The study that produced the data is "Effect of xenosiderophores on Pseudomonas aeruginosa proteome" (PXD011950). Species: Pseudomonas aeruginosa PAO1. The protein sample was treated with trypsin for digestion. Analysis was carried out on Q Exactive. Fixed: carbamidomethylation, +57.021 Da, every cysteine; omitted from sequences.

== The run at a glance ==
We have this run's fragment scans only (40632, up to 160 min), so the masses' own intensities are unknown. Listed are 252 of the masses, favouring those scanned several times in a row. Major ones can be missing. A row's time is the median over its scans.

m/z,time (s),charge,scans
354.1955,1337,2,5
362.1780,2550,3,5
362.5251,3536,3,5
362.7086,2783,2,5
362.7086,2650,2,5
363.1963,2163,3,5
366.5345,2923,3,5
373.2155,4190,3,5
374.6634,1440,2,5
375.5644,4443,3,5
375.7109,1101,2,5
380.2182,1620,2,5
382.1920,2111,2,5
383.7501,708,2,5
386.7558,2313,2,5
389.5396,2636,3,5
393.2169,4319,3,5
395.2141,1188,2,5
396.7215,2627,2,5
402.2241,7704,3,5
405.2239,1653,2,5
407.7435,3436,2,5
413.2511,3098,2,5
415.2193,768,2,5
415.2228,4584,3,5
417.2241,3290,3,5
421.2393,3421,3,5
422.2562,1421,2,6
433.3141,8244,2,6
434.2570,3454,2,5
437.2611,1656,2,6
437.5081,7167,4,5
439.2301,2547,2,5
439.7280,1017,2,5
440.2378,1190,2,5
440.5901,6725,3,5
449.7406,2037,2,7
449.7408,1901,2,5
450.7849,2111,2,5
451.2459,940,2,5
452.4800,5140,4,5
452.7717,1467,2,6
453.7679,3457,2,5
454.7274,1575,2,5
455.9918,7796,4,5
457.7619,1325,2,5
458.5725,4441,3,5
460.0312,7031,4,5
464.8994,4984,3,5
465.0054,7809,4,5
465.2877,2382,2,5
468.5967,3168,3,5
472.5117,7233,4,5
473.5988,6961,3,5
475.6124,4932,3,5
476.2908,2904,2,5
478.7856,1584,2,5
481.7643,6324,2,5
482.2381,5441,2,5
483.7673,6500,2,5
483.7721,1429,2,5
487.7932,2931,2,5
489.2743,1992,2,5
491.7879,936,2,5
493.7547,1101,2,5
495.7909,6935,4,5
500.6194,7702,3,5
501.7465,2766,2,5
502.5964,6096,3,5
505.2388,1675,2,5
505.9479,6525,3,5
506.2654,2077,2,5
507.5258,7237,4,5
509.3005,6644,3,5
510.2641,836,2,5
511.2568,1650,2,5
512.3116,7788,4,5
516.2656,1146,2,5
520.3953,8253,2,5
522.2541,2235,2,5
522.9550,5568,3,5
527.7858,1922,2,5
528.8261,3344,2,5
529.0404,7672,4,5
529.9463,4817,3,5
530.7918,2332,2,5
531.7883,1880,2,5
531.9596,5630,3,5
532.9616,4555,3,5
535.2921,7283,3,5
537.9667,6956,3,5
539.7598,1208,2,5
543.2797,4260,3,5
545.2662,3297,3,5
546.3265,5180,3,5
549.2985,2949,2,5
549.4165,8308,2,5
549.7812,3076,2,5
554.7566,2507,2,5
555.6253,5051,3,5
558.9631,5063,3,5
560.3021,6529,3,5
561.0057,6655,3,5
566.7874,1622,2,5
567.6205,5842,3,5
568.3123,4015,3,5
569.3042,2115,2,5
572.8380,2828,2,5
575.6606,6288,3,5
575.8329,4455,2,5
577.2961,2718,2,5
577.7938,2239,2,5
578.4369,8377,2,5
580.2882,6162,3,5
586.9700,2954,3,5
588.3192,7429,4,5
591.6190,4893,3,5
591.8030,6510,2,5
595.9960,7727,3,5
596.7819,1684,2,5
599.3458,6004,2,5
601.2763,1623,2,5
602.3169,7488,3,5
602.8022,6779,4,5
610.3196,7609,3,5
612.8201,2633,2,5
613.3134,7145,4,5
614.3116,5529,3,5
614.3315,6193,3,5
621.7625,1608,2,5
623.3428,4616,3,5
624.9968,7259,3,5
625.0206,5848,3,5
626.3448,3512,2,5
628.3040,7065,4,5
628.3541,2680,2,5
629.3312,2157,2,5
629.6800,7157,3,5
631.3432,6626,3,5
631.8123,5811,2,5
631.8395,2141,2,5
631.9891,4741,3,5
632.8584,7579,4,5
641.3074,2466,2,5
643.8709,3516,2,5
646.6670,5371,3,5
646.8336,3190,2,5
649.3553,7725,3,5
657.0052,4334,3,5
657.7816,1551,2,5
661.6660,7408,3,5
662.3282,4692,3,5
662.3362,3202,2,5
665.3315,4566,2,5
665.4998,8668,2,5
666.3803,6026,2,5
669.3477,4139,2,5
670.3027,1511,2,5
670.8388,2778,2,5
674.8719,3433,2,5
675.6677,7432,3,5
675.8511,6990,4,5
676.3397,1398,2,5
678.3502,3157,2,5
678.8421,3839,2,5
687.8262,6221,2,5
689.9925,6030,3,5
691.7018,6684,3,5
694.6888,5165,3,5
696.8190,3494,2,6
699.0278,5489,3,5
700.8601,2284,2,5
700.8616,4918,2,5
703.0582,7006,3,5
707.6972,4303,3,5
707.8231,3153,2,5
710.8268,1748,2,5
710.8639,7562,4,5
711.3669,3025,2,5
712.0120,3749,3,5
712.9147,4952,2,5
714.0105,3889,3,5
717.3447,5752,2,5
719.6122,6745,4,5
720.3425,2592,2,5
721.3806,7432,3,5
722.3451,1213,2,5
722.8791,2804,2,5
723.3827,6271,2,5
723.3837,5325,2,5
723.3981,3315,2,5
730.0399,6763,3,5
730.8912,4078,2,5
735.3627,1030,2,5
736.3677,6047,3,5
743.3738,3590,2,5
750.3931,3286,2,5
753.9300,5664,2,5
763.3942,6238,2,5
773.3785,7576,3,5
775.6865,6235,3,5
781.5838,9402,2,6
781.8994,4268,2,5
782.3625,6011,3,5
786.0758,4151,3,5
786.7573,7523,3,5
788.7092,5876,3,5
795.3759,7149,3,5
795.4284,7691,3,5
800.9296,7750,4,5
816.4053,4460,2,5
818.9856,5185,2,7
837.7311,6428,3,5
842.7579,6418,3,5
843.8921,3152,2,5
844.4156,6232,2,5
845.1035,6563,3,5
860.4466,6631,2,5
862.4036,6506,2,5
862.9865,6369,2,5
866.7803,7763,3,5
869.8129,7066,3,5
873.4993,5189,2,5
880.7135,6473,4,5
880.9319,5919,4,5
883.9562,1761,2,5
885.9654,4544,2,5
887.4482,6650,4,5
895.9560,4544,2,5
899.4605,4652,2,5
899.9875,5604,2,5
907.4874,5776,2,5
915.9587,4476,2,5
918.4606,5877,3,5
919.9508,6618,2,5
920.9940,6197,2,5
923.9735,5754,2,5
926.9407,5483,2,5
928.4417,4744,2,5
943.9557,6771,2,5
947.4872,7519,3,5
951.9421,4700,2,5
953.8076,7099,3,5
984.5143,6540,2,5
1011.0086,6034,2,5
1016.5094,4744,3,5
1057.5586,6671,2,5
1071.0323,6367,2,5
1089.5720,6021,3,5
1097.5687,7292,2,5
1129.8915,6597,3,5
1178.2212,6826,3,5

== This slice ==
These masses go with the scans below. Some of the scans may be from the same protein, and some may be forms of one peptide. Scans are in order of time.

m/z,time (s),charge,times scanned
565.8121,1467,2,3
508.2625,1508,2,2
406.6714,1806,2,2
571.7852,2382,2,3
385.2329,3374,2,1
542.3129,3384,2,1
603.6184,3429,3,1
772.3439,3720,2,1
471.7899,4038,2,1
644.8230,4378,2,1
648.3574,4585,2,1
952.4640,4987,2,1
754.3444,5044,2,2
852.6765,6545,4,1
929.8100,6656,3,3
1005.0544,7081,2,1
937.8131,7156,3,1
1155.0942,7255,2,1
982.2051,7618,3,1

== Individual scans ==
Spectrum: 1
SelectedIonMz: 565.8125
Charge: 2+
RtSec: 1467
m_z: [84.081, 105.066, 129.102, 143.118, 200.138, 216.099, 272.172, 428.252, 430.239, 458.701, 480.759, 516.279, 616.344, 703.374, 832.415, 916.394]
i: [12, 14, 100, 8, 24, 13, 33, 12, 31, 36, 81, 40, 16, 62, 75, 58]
Interpreted peaks:
ion	m/z
Imm-K-NH3	84.081
a2+	143.118
internal-AK	200.138
y2+	272.172
b4+	428.252
y4+	430.239
y9++	480.759
y10++	516.279
y6+	616.344
y7+	703.374
y8+	832.415
Peptide matches:
1. VAKESSVGTPR, probability 0.99

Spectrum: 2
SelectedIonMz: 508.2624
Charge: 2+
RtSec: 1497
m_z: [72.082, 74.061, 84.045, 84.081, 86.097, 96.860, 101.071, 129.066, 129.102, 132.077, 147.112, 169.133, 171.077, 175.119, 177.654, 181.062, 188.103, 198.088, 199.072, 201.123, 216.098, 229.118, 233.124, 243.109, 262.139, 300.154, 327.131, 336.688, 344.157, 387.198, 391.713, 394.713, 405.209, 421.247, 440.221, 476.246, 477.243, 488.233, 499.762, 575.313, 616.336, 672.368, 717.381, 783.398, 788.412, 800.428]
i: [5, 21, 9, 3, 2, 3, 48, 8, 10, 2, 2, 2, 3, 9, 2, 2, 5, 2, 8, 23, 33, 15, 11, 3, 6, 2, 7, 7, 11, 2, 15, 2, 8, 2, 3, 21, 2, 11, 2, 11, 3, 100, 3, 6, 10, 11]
Interpreted peaks:
ion	m/z
Imm-V	72.082
a1+	74.061
Imm-E-H2O	84.045
Imm-Q	101.071
y1+	175.119
a2+	188.103
b2-H2O+	198.088
b2-NH3+	199.072
b2+	216.098
internal-NQ	243.109
b3-NH3+	327.131
y6++	336.688
b3+	344.157
y3-H2O+	387.198
y7-H2O++	391.713
y3+	405.209
y4+	476.246
y5+	575.313
y6+	672.368
y7-NH3+	783.398
y7+	800.428
Peptide matches:
1. TNQPVATER, probability 0.99
Another precursor seems to contribute: DLATKPEDK, charge 2, m/z 508.77; its peaks: y1+ 147.112, b2+ 229.118, y2+ 262.139, b3+ 300.154, y4+ 488.233, y6+ 717.381, y7+ 788.412

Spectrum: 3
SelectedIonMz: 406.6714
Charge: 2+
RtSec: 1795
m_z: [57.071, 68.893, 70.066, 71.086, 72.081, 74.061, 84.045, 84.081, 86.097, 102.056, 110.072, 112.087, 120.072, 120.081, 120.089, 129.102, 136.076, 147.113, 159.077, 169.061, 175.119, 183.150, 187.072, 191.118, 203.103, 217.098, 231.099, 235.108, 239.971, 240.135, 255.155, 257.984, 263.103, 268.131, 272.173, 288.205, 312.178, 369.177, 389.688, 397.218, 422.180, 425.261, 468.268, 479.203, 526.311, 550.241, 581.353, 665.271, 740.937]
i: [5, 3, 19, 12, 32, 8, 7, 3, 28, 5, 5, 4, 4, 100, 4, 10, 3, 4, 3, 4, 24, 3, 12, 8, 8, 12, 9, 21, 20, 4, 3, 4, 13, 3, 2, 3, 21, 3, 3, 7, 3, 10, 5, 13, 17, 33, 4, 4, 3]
Interpreted peaks:
ion	m/z
Imm-R-NH3	112.087
Imm-F	120.081
internal-DA-CO	159.077
y1+	175.119
internal-DA	187.072
y4-H2O++	231.099
a2+	235.108
b2+	263.103
y3+	422.180
y4+	479.203
y5+	550.241
y6+	665.271
Peptide matches:
1. FDAGSCR, probability 0.99

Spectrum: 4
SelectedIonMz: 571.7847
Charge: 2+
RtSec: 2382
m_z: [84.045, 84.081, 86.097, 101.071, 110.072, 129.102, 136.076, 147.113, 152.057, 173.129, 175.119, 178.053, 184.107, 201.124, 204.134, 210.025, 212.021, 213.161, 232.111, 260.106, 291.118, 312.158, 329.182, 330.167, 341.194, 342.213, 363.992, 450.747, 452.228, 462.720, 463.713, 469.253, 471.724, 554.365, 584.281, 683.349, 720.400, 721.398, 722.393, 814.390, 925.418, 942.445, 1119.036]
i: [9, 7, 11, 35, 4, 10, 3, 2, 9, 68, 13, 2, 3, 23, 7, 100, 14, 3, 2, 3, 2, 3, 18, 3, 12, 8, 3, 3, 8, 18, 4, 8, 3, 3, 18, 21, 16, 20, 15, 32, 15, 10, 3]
Interpreted peaks:
ion	m/z
Imm-Q-NH3	84.045
Imm-K-NH3	84.081
Imm-L/I	86.097
Imm-Q	101.071
Imm-H	110.072
y1-H2O+	129.102
y1+	147.113
a2+	173.129
b2+	201.124
y2+	204.134
internal-QM-CO	232.111
internal-QM	260.106
b3-NH3+	312.158
b3+	329.182
y3+	341.194
y4-NH3+	452.228
y8-H2O++	462.720
y4+	469.253
y8++	471.724
y5+	584.281
y6+	683.349
y7+	814.390
y8-NH3+	925.418
y8+	942.445
Peptide matches:
1. SLQMVDQHGK, probability 0.99

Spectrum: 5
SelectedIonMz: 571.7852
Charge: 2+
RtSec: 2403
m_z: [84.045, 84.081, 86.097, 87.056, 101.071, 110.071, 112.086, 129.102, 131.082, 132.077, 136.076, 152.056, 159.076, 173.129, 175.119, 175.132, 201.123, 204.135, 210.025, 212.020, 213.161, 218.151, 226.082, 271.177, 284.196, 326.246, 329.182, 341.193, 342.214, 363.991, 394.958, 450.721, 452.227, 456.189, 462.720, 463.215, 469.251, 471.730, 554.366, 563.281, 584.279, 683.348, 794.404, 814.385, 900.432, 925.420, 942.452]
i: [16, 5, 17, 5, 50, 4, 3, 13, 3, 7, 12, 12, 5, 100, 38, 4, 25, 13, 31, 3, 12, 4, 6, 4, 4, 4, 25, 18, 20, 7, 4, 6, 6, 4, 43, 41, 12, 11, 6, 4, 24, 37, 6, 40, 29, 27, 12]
Same precursor as scan 4 and at about the same time. Shared peaks include that scan's y2+, y3+, y4+, y5+, y6+, y7+, y8+ and y8++.
Interpreted peaks:
ion	m/z
Imm-Q-NH3	84.045
Imm-K-NH3	84.081
Imm-L/I	86.097
Imm-Q	101.071
Imm-H	110.071
y1-H2O+	129.102
a2+	173.129
b2+	201.123
y2+	204.135
b3+	329.182
y3+	341.193
y4-NH3+	452.227
y8-H2O++	462.720
y8-NH3++	463.215
y4+	469.251
y8++	471.730
y5+	584.279
y6+	683.348
y7+	814.385
y8-NH3+	925.420
y8+	942.452
Peptide matches:
1. SLQMVDQHGK, probability 0.99

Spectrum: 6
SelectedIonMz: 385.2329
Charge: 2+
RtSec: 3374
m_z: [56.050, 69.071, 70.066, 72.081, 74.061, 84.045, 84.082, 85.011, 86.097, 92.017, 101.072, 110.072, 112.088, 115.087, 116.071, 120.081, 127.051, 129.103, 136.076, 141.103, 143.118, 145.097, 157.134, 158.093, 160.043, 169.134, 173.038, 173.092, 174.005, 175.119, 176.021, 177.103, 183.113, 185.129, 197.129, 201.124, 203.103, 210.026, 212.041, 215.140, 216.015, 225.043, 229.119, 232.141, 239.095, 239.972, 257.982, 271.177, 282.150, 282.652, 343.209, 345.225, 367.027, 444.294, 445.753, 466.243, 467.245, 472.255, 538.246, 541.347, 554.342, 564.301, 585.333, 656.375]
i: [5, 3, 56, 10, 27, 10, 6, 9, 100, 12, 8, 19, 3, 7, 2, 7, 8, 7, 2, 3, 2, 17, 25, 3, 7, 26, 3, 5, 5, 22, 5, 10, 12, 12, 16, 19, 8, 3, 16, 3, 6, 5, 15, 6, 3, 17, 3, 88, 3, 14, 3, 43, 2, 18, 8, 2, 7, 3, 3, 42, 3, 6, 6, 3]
Interpreted peaks:
ion	m/z
Imm-P	70.066
Imm-V	72.081
Imm-L/I	86.097
Imm-R-NH3	112.088
y1-NH3+	158.093
internal-PV-CO	169.134
y1+	175.119
internal-PV	197.129
a2+	201.124
b2+	229.119
y2+	232.141
y5++	271.177
y3+	345.225
y4+	444.294
y5+	541.347
y6+	656.375
Peptide matches:
1. LDPVIGR, probability 0.98

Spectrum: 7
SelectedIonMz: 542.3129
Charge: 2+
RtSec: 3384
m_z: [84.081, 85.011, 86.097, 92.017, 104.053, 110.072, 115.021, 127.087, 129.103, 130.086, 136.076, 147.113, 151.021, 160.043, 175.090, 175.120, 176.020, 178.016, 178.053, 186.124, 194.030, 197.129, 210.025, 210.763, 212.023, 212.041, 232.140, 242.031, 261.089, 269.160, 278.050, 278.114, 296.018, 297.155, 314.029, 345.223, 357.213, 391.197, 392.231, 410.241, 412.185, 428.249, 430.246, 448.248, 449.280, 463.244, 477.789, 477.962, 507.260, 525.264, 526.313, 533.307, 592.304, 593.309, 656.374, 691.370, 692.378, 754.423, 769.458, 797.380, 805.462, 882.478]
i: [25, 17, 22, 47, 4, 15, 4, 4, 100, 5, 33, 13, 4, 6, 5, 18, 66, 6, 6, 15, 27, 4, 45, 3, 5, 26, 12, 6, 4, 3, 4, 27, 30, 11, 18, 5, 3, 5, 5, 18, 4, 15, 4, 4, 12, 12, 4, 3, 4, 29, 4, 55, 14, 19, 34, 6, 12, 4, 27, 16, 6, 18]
Relative to scan 6, this peptide measures about 314.16 Da heavier. The peaks in common include scan 6's y1+, y2+, y3+ and y6+.
Interpreted peaks:
ion	m/z
Imm-K-NH3	84.081
Imm-L/I	86.097
y1+	175.120
y2+	232.140
b3-H2O+	297.155
y3+	345.223
internal-KLD	357.213
b4-H2O+	410.241
b4+	428.249
y8++	449.280
y9++	477.789
b5-H2O+	525.264
prec-H2O++	533.307
y6+	656.374
y7+	769.458
Peptide matches:
1. EGKLDPVIGR, probability 0.99

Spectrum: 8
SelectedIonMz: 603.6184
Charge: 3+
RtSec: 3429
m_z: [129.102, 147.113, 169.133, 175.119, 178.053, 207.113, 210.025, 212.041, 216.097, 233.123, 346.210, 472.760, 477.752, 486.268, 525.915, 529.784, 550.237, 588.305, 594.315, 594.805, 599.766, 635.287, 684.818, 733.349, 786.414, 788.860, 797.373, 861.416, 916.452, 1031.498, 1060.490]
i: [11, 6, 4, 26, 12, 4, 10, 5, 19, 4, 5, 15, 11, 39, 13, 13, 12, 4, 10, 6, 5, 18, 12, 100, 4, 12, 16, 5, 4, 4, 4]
Compared with scan 2, this peptide measures about 793.32 Da heavier. Recurring here: that scan's b2+ and y1+. Moved by the same mass, divided by the ion's charge: scan 2's y6++ to 733.349 (y13++ here).
Interpreted peaks:
ion	m/z
y1+	175.119
b2+	216.097
y5+	550.237
y10++	599.766
y11++	635.287
y12++	684.818
y13++	733.349
y14-NH3++	788.860
y14++	797.373
Peptide matches:
1. TNQPVATERFDAGSCR, probability 0.90

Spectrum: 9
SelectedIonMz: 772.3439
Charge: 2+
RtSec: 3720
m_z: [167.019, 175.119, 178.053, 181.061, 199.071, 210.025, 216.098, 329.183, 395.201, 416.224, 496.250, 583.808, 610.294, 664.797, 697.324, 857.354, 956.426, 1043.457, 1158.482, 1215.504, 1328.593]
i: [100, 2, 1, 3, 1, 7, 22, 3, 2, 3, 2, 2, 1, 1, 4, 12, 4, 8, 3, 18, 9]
Interpreted peaks:
ion	m/z
y1+	175.119
b2-NH3+	199.071
b2+	216.098
b3+	329.183
y3+	395.201
y4+	496.250
y5+	610.294
y12++	664.797
y6+	697.324
y7+	857.354
y8+	956.426
y9+	1043.457
y10+	1158.482
y11+	1215.504
y12+	1328.593
Peptide matches:
1. SQLGDSVCSNTGYR, probability 0.99

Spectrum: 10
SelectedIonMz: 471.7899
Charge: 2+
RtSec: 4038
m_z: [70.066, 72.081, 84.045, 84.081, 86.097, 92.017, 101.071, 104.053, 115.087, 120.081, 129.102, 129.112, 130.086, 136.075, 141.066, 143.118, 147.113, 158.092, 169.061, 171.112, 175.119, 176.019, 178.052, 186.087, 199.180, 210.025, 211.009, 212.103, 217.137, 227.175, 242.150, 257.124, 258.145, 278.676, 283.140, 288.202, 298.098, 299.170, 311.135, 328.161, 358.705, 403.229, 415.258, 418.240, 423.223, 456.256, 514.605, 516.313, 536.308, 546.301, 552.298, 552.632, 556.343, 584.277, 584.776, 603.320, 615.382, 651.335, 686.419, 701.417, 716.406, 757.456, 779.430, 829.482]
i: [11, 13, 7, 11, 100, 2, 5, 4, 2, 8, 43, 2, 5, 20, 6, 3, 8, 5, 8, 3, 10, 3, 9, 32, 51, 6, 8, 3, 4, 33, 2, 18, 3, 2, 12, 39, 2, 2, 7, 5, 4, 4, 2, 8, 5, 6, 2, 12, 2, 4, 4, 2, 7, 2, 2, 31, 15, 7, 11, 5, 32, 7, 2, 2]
Interpreted peaks:
ion	m/z
Imm-V	72.081
Imm-Q-NH3	84.045
Imm-L/I	86.097
Imm-Q	101.071
Imm-R	129.112
internal-LG-CO	143.118
y1-NH3+	158.092
internal-LG	171.112
y1+	175.119
a2+	199.180
b2+	227.175
internal-LGQ	299.170
y7++	358.705
y4+	418.240
y5+	546.301
y6+	603.320
y7+	716.406
y8+	829.482
Peptide matches:
1. LLLGQGVSR, probability 0.99
Another precursor seems to contribute: ANAAVIDLR, charge 2, m/z 471.77; its peaks: b2+ 186.087, b3+ 257.124, y2+ 288.202, b4+ 328.161, y3+ 403.229, y4+ 516.313, y5+ 615.382, y6+ 686.419, y7+ 757.456

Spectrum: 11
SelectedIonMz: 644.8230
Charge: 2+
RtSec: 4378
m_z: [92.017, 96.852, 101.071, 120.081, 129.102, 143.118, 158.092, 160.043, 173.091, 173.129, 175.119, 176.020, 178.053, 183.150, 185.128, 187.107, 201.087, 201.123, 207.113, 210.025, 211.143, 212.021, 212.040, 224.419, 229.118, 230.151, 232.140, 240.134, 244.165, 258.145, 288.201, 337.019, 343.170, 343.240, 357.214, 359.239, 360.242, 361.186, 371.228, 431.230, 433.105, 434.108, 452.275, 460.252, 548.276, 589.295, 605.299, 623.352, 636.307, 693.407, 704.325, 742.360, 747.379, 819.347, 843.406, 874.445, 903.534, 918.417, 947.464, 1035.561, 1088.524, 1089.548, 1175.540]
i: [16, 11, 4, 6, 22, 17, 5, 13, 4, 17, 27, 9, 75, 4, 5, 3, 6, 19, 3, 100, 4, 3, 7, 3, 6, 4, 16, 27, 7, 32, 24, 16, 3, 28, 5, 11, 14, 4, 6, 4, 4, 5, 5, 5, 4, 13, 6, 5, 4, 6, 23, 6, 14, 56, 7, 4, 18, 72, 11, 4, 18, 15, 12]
Interpreted peaks:
ion	m/z
y1-NH3+	158.092
a2+	173.129
y1+	175.119
b2+	201.123
a3+	230.151
y2+	232.140
b3-H2O+	240.134
b3+	258.145
y3-H2O+	343.170
internal-SGIV	357.214
y3+	361.186
b4+	371.228
y4+	460.252
y5+	589.295
prec-NH3++	636.307
y6+	704.325
y7+	819.347
y8+	918.417
y10+	1088.524
y11+	1175.540
Peptide matches:
1. LSGIVDDEVEGR, probability 0.99

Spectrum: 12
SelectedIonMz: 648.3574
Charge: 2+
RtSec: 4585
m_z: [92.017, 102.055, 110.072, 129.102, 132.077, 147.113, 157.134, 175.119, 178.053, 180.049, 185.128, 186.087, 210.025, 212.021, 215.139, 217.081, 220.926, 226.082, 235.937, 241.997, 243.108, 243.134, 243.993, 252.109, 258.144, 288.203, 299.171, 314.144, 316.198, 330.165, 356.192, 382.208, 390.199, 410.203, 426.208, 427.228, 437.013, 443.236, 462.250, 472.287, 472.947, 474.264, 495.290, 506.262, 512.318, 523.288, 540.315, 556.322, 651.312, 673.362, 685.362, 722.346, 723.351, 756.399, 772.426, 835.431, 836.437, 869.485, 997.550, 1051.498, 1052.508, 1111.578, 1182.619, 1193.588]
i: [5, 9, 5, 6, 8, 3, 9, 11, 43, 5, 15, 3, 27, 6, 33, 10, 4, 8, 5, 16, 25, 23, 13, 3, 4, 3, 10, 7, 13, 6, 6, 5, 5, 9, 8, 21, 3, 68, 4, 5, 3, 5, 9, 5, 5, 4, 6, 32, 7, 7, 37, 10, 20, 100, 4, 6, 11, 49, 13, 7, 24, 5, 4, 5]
Interpreted peaks:
ion	m/z
Imm-E	102.055
a2+	157.134
y1+	175.119
b2+	185.128
internal-AN	186.087
internal-NQ	243.108
b3+	299.171
internal-ANQ	314.144
internal-NQL	356.192
internal-LPGN	382.208
b4-NH3+	410.203
y4-NH3+	426.208
b4+	427.228
y4+	443.236
a5+	512.318
b5-NH3+	523.288
b5+	540.315
y5+	556.322
y6+	685.362
y7+	756.399
y8+	869.485
y9+	997.550
y10+	1111.578
y11+	1182.619
Peptide matches:
1. LANQLAELPGNR, probability 0.99
Another precursor seems to contribute: LESEIANFDQK, charge 2, m/z 647.32; its peaks: y1+ 147.113, b2+ 243.134, b3+ 330.165, y3+ 390.199, y5+ 651.312, y6+ 722.346, y7+ 835.431, y9+ 1051.498

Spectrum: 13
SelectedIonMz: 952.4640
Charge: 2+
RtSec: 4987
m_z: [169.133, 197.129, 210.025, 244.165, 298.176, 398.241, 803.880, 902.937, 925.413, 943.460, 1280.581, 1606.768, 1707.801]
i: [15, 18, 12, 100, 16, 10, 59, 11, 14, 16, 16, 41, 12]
Interpreted peaks:
ion	m/z
a2+	169.133
b2+	197.129
y2+	244.165
b3+	298.176
y4-H2O+	398.241
y14++	803.880
y16++	902.937
y8+	925.413
prec-H2O++	943.460
y11+	1280.581
y14+	1606.768
y15+	1707.801
Peptide matches:
1. VPTPTQQNLSFCDATPK, probability 0.90

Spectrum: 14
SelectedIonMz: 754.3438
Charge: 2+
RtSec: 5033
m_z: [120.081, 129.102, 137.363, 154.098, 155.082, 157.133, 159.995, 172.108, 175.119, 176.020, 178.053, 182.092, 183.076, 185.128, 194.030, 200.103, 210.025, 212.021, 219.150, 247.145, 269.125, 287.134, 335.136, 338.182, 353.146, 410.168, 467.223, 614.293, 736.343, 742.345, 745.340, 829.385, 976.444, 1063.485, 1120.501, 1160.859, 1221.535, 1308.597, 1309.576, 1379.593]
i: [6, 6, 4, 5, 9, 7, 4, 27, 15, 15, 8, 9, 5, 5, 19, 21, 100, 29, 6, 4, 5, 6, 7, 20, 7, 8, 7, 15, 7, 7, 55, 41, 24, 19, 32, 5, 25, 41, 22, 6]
Interpreted peaks:
ion	m/z
Imm-F	120.081
a2+	172.108
y1+	175.119
b2-H2O+	182.092
b2-NH3+	183.076
b2+	200.103
b3-H2O+	269.125
b3+	287.134
y2+	338.182
y3+	467.223
y4+	614.293
y5+	742.345
prec-H2O++	745.340
y6+	829.385
y7+	976.444
y8+	1063.485
y9+	1120.501
y10+	1221.535
y11+	1308.597
Peptide matches:
1. QASTGSFSQFEYR, probability 0.99

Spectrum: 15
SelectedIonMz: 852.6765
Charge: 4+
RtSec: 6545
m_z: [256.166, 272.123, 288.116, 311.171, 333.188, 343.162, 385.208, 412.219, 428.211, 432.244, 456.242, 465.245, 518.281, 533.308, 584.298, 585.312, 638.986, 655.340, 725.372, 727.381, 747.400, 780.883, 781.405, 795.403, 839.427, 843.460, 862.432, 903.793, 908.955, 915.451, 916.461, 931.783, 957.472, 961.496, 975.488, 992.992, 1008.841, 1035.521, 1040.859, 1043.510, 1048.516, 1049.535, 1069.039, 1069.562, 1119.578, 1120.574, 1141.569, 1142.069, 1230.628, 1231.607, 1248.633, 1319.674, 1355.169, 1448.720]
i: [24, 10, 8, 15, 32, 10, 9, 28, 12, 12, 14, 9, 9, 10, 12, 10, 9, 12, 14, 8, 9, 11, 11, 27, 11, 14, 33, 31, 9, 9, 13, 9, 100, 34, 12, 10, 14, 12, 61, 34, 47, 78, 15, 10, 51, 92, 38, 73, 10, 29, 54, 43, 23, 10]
Interpreted peaks:
ion	m/z
b3+	288.116
internal-PVN	311.171
y2+	333.188
internal-PVNT	412.219
internal-PSDK	428.211
y4+	533.308
b23+++	747.400
y6+	795.403
y25+++	903.793
y16++	908.955
y17++	957.472
y27+++	975.488
y18++	992.992
y29+++	1040.859
y19++	1043.510
b23++	1120.574
y21++	1141.569
y21++ M+1	1142.069
y25++	1355.169
Peptide matches:
1. SAEPVNTPSDKPVTAPVARPPAGEEDFDSLWK, probability 0.90

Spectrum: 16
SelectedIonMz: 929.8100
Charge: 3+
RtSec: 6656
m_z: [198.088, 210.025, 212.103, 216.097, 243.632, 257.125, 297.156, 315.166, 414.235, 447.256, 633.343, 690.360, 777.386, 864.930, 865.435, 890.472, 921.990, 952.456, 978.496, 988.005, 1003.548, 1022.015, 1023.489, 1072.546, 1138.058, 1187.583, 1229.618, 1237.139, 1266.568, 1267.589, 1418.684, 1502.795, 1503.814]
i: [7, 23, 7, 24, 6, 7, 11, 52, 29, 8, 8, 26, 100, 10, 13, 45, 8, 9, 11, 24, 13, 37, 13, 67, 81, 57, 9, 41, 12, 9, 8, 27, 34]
Interpreted peaks:
ion	m/z
b2-H2O+	198.088
b2+	216.097
b3-H2O+	297.156
b3+	315.166
b4+	414.235
y16++	864.930
y16++ M+1	865.435
y18++	978.496
y19++	1022.015
y20++	1072.546
y21++	1138.058
y22++	1187.583
y23++	1237.139
Peptide matches:
1. NTVVVMTSNLGSAQIQELAGDREAQR, probability 0.90

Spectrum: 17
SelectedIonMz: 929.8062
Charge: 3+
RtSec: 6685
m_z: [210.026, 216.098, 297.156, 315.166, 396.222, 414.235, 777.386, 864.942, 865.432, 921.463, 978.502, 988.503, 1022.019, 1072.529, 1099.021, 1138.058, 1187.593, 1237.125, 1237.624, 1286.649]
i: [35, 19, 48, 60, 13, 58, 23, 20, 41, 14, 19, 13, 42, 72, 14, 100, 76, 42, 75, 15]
Same precursor as scan 16 and at about the same time. The peaks in common include that scan's b4+, y16++, y18++, y19++, y20++, y21++, y22++ and y23++.
Interpreted peaks:
ion	m/z
b2+	216.098
b3-H2O+	297.156
b3+	315.166
b4-H2O+	396.222
b4+	414.235
y16++	864.942
y17++	921.463
y18++	978.502
y19++	1022.019
y20++	1072.529
y21++	1138.058
y22++	1187.593
y23++	1237.125
y23++ M+1	1237.624
y24++	1286.649
Peptide matches:
1. NTVVVMTSNLGSAQIQELAGDREAQR, probability 0.90

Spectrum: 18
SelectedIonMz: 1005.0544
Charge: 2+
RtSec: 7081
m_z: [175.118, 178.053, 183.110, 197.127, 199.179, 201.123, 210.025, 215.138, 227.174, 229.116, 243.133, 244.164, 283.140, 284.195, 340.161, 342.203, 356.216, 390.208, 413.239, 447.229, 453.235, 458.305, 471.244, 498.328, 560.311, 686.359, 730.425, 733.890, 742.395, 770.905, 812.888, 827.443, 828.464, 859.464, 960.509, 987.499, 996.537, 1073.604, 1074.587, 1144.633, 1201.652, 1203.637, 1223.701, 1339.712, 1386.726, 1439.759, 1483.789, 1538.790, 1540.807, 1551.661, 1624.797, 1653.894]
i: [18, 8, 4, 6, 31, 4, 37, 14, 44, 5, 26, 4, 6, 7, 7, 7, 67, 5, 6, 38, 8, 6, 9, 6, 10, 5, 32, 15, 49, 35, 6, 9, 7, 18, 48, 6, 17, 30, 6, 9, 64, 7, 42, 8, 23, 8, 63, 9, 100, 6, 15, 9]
Interpreted peaks:
ion	m/z
y1+	175.118
internal-LT-H2O	197.127
a2+	199.179
internal-LT	215.138
b2+	227.174
internal-LE	243.133
internal-PGQ	283.140
internal-GLL	284.195
internal-GPGQ	340.161
b3+	356.216
y4+	390.208
internal-LEIG	413.239
y5+	447.229
y6+	560.311
y8+	730.425
y16-NH3++	733.890
y16++	742.395
y17++	770.905
y18++	827.443
y9+	859.464
y10+	960.509
prec-NH3++	996.537
y11+	1073.604
y12+	1144.633
y13+	1201.652
y15+	1386.726
y16+	1483.789
y17+	1540.807
y18+	1653.894
Peptide matches:
1. LLEIGPGQGALTEGLLGSGAR, probability 0.99

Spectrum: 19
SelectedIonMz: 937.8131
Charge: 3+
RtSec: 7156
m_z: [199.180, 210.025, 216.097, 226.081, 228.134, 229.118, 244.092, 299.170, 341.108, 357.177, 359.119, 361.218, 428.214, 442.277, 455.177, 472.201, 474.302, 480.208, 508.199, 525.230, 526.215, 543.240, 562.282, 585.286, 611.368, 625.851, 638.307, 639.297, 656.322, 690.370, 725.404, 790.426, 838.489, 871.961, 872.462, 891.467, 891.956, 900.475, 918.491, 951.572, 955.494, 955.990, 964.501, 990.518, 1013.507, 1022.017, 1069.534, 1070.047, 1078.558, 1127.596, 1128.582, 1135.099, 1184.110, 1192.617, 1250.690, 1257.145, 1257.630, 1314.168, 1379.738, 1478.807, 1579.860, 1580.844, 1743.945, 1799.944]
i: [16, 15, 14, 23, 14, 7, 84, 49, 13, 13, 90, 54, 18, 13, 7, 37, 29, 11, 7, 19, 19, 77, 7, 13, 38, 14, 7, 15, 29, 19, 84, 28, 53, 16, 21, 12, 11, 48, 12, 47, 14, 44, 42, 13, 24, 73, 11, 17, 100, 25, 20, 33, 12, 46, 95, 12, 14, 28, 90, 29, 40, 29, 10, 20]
Interpreted peaks:
ion	m/z
internal-NE-CO	216.097
internal-NE-H2O	226.081
internal-IN	228.134
internal-DI	229.118
internal-NE	244.092
b3+	299.170
internal-NED-H2O	341.108
internal-INE	357.177
internal-NED	359.119
y3+	361.218
b4+	428.214
internal-INED	472.201
y4+	474.302
b5-H2O+	525.230
b5-NH3+	526.215
b5+	543.240
y5+	611.368
y11++	625.851
b6-H2O+	638.307
b6-NH3+	639.297
b6+	656.322
y12++	690.370
y6+	725.404
y14++	790.426
y7+	838.489
y15++	871.961
y15++ M+1	872.462
y16-H2O++	891.467
y16-NH3++	891.956
y16++	900.475
y8+	951.572
y17-H2O++	955.494
y17-NH3++	955.990
y17++	964.501
y18-NH3++	1013.507
y18++	1022.017
y19-NH3++	1070.047
y19++	1078.558
y20++	1135.099
y21-NH3++	1184.110
y21++	1192.617
y11+	1250.690
y22++	1257.145
y23++	1314.168
y12+	1379.738
y13+	1478.807
y14+	1579.860
y16+	1799.944
Peptide matches:
1. AINEDILDQGYTVEGNQLINHLSVR, probability 0.99

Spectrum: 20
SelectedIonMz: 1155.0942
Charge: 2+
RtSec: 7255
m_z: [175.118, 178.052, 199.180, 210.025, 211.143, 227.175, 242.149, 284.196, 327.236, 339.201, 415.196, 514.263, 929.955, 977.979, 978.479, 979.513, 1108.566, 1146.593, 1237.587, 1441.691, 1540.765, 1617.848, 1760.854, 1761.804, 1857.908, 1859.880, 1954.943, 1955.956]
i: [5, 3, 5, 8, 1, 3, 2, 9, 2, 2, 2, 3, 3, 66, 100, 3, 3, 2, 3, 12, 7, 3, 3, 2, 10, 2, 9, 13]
Interpreted peaks:
ion	m/z
y1+	175.118
a2+	199.180
b2+	227.175
internal-IGA	242.149
b3+	284.196
internal-IGAP	339.201
internal-PPGY	415.196
internal-PPGYV	514.263
y18++	977.979
y18++ M+1	978.479
y9+	979.513
y10+	1108.566
prec-NH3++	1146.593
y11+	1237.587
y13+	1441.691
y14+	1540.765
y16+	1760.854
y17+	1857.908
y18+	1954.943
y18+ M+1	1955.956
Peptide matches:
1. LIGAPPGYVGFEEGGYLTEAIR, probability 0.99

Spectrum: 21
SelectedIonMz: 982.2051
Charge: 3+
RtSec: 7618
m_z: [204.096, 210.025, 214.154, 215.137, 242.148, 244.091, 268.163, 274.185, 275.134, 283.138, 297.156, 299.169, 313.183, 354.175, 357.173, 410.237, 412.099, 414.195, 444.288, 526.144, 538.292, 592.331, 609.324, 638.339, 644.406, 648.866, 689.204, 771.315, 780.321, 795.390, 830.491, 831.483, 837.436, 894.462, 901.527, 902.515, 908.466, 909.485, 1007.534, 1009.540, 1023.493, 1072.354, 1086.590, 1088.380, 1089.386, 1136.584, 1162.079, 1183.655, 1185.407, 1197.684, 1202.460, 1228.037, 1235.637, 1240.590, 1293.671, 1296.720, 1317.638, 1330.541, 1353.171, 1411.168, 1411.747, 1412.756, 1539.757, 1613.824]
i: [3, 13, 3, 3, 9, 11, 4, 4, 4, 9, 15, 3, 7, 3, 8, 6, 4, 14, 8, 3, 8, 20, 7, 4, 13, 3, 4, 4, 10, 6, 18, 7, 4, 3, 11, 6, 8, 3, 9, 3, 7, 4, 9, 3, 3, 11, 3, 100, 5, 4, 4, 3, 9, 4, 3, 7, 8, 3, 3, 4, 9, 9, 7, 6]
Interpreted peaks:
ion	m/z
internal-QL-CO	214.154
internal-QL	242.148
internal-QD	244.091
internal-VPA	268.163
y2+	274.185
internal-PGQ	283.138
internal-GLQ	299.169
internal-AQL	313.183
internal-PGQA	354.175
internal-LQD	357.173
internal-PAQL	410.237
internal-GLQD	414.195
y4+	444.288
internal-PAQLQ	538.292
y11++	592.331
b6+	638.339
y6+	644.406
y12++	648.866
y7+	830.491
b8+	837.436
b9+	894.462
y8+	901.527
b10+	1023.493
y10+	1086.590
b11+	1136.584
y11+	1183.655
b12+	1235.637
y12+	1296.720
y13+	1411.747
y13+ M+1	1412.756
Peptide matches:
1. EVPAQLQAGELVGLQDLPGQAWSIAVVR, probability 0.98

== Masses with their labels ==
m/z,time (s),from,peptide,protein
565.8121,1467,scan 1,VAKESSVGTPR,Secreted protein (Q9HY15)
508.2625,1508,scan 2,TNQPVATER,Secreted protein (Q9HY15)
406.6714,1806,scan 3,FDAGSCR,Secreted protein (Q9HY15)
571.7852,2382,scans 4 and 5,SLQMVDQHGK,clpB
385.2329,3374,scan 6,LDPVIGR,clpB
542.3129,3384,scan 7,EGKLDPVIGR,clpB
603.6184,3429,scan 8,TNQPVATERFDAGSCR,Secreted protein (Q9HY15)
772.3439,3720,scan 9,SQLGDSVCSNTGYR,Secreted protein (Q9HY15)
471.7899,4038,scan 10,LLLGQGVSR,clpB
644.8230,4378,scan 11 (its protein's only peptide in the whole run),LSGIVDDEVEGR,Uncharacterized protein (Q9I3D9) (rests on one peptide)
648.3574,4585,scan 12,LANQLAELPGNR,rsmA
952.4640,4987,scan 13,VPTPTQQNLSFCDATPK,fimW
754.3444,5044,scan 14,QASTGSFSQFEYR,fimW
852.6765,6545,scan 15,SAEPVNTPSDKPVTAPVARPPAGEEDFDSLWK,fimW
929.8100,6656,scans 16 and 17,NTVVVMTSNLGSAQIQELAGDREAQR,clpB
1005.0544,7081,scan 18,LLEIGPGQGALTEGLLGSGAR,rsmA
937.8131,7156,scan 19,AINEDILDQGYTVEGNQLINHLSVR,Secreted protein (Q9HY15)
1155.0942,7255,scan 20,LIGAPPGYVGFEEGGYLTEAIR,clpB
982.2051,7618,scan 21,EVPAQLQAGELVGLQDLPGQAWSIAVVR,fimW

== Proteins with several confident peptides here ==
- Scans 1, 2, 3, 8, 9 and 19: 6 peptides of Secreted protein (PA3611, Q9HY15). These scans cover residues 34-69, 85-98 and 116-131 of its 136 residues.
- Scans 4, 5, 6, 7, 10, 16, 17 and 20: 6 peptides of Chaperone protein ClpB (clpB, Q9HVN5). These scans cover residues 125-133, 174-183, 512-521, 646-667 and 711-736 of its 854 residues.
- Scans 12 and 18: 2 peptides of Ribosomal RNA small subunit methyltransferase A (rsmA, Q9I5U5). These scans cover residues 39-59 and 257-268 of its 268 residues.
- Scans 13, 14, 15 and 21: 4 peptides of Cyclic-di-GMP receptor FimW (fimW, Q9HUK7). These scans cover residues 12-28, 448-475 and 561-605 of its 607 residues.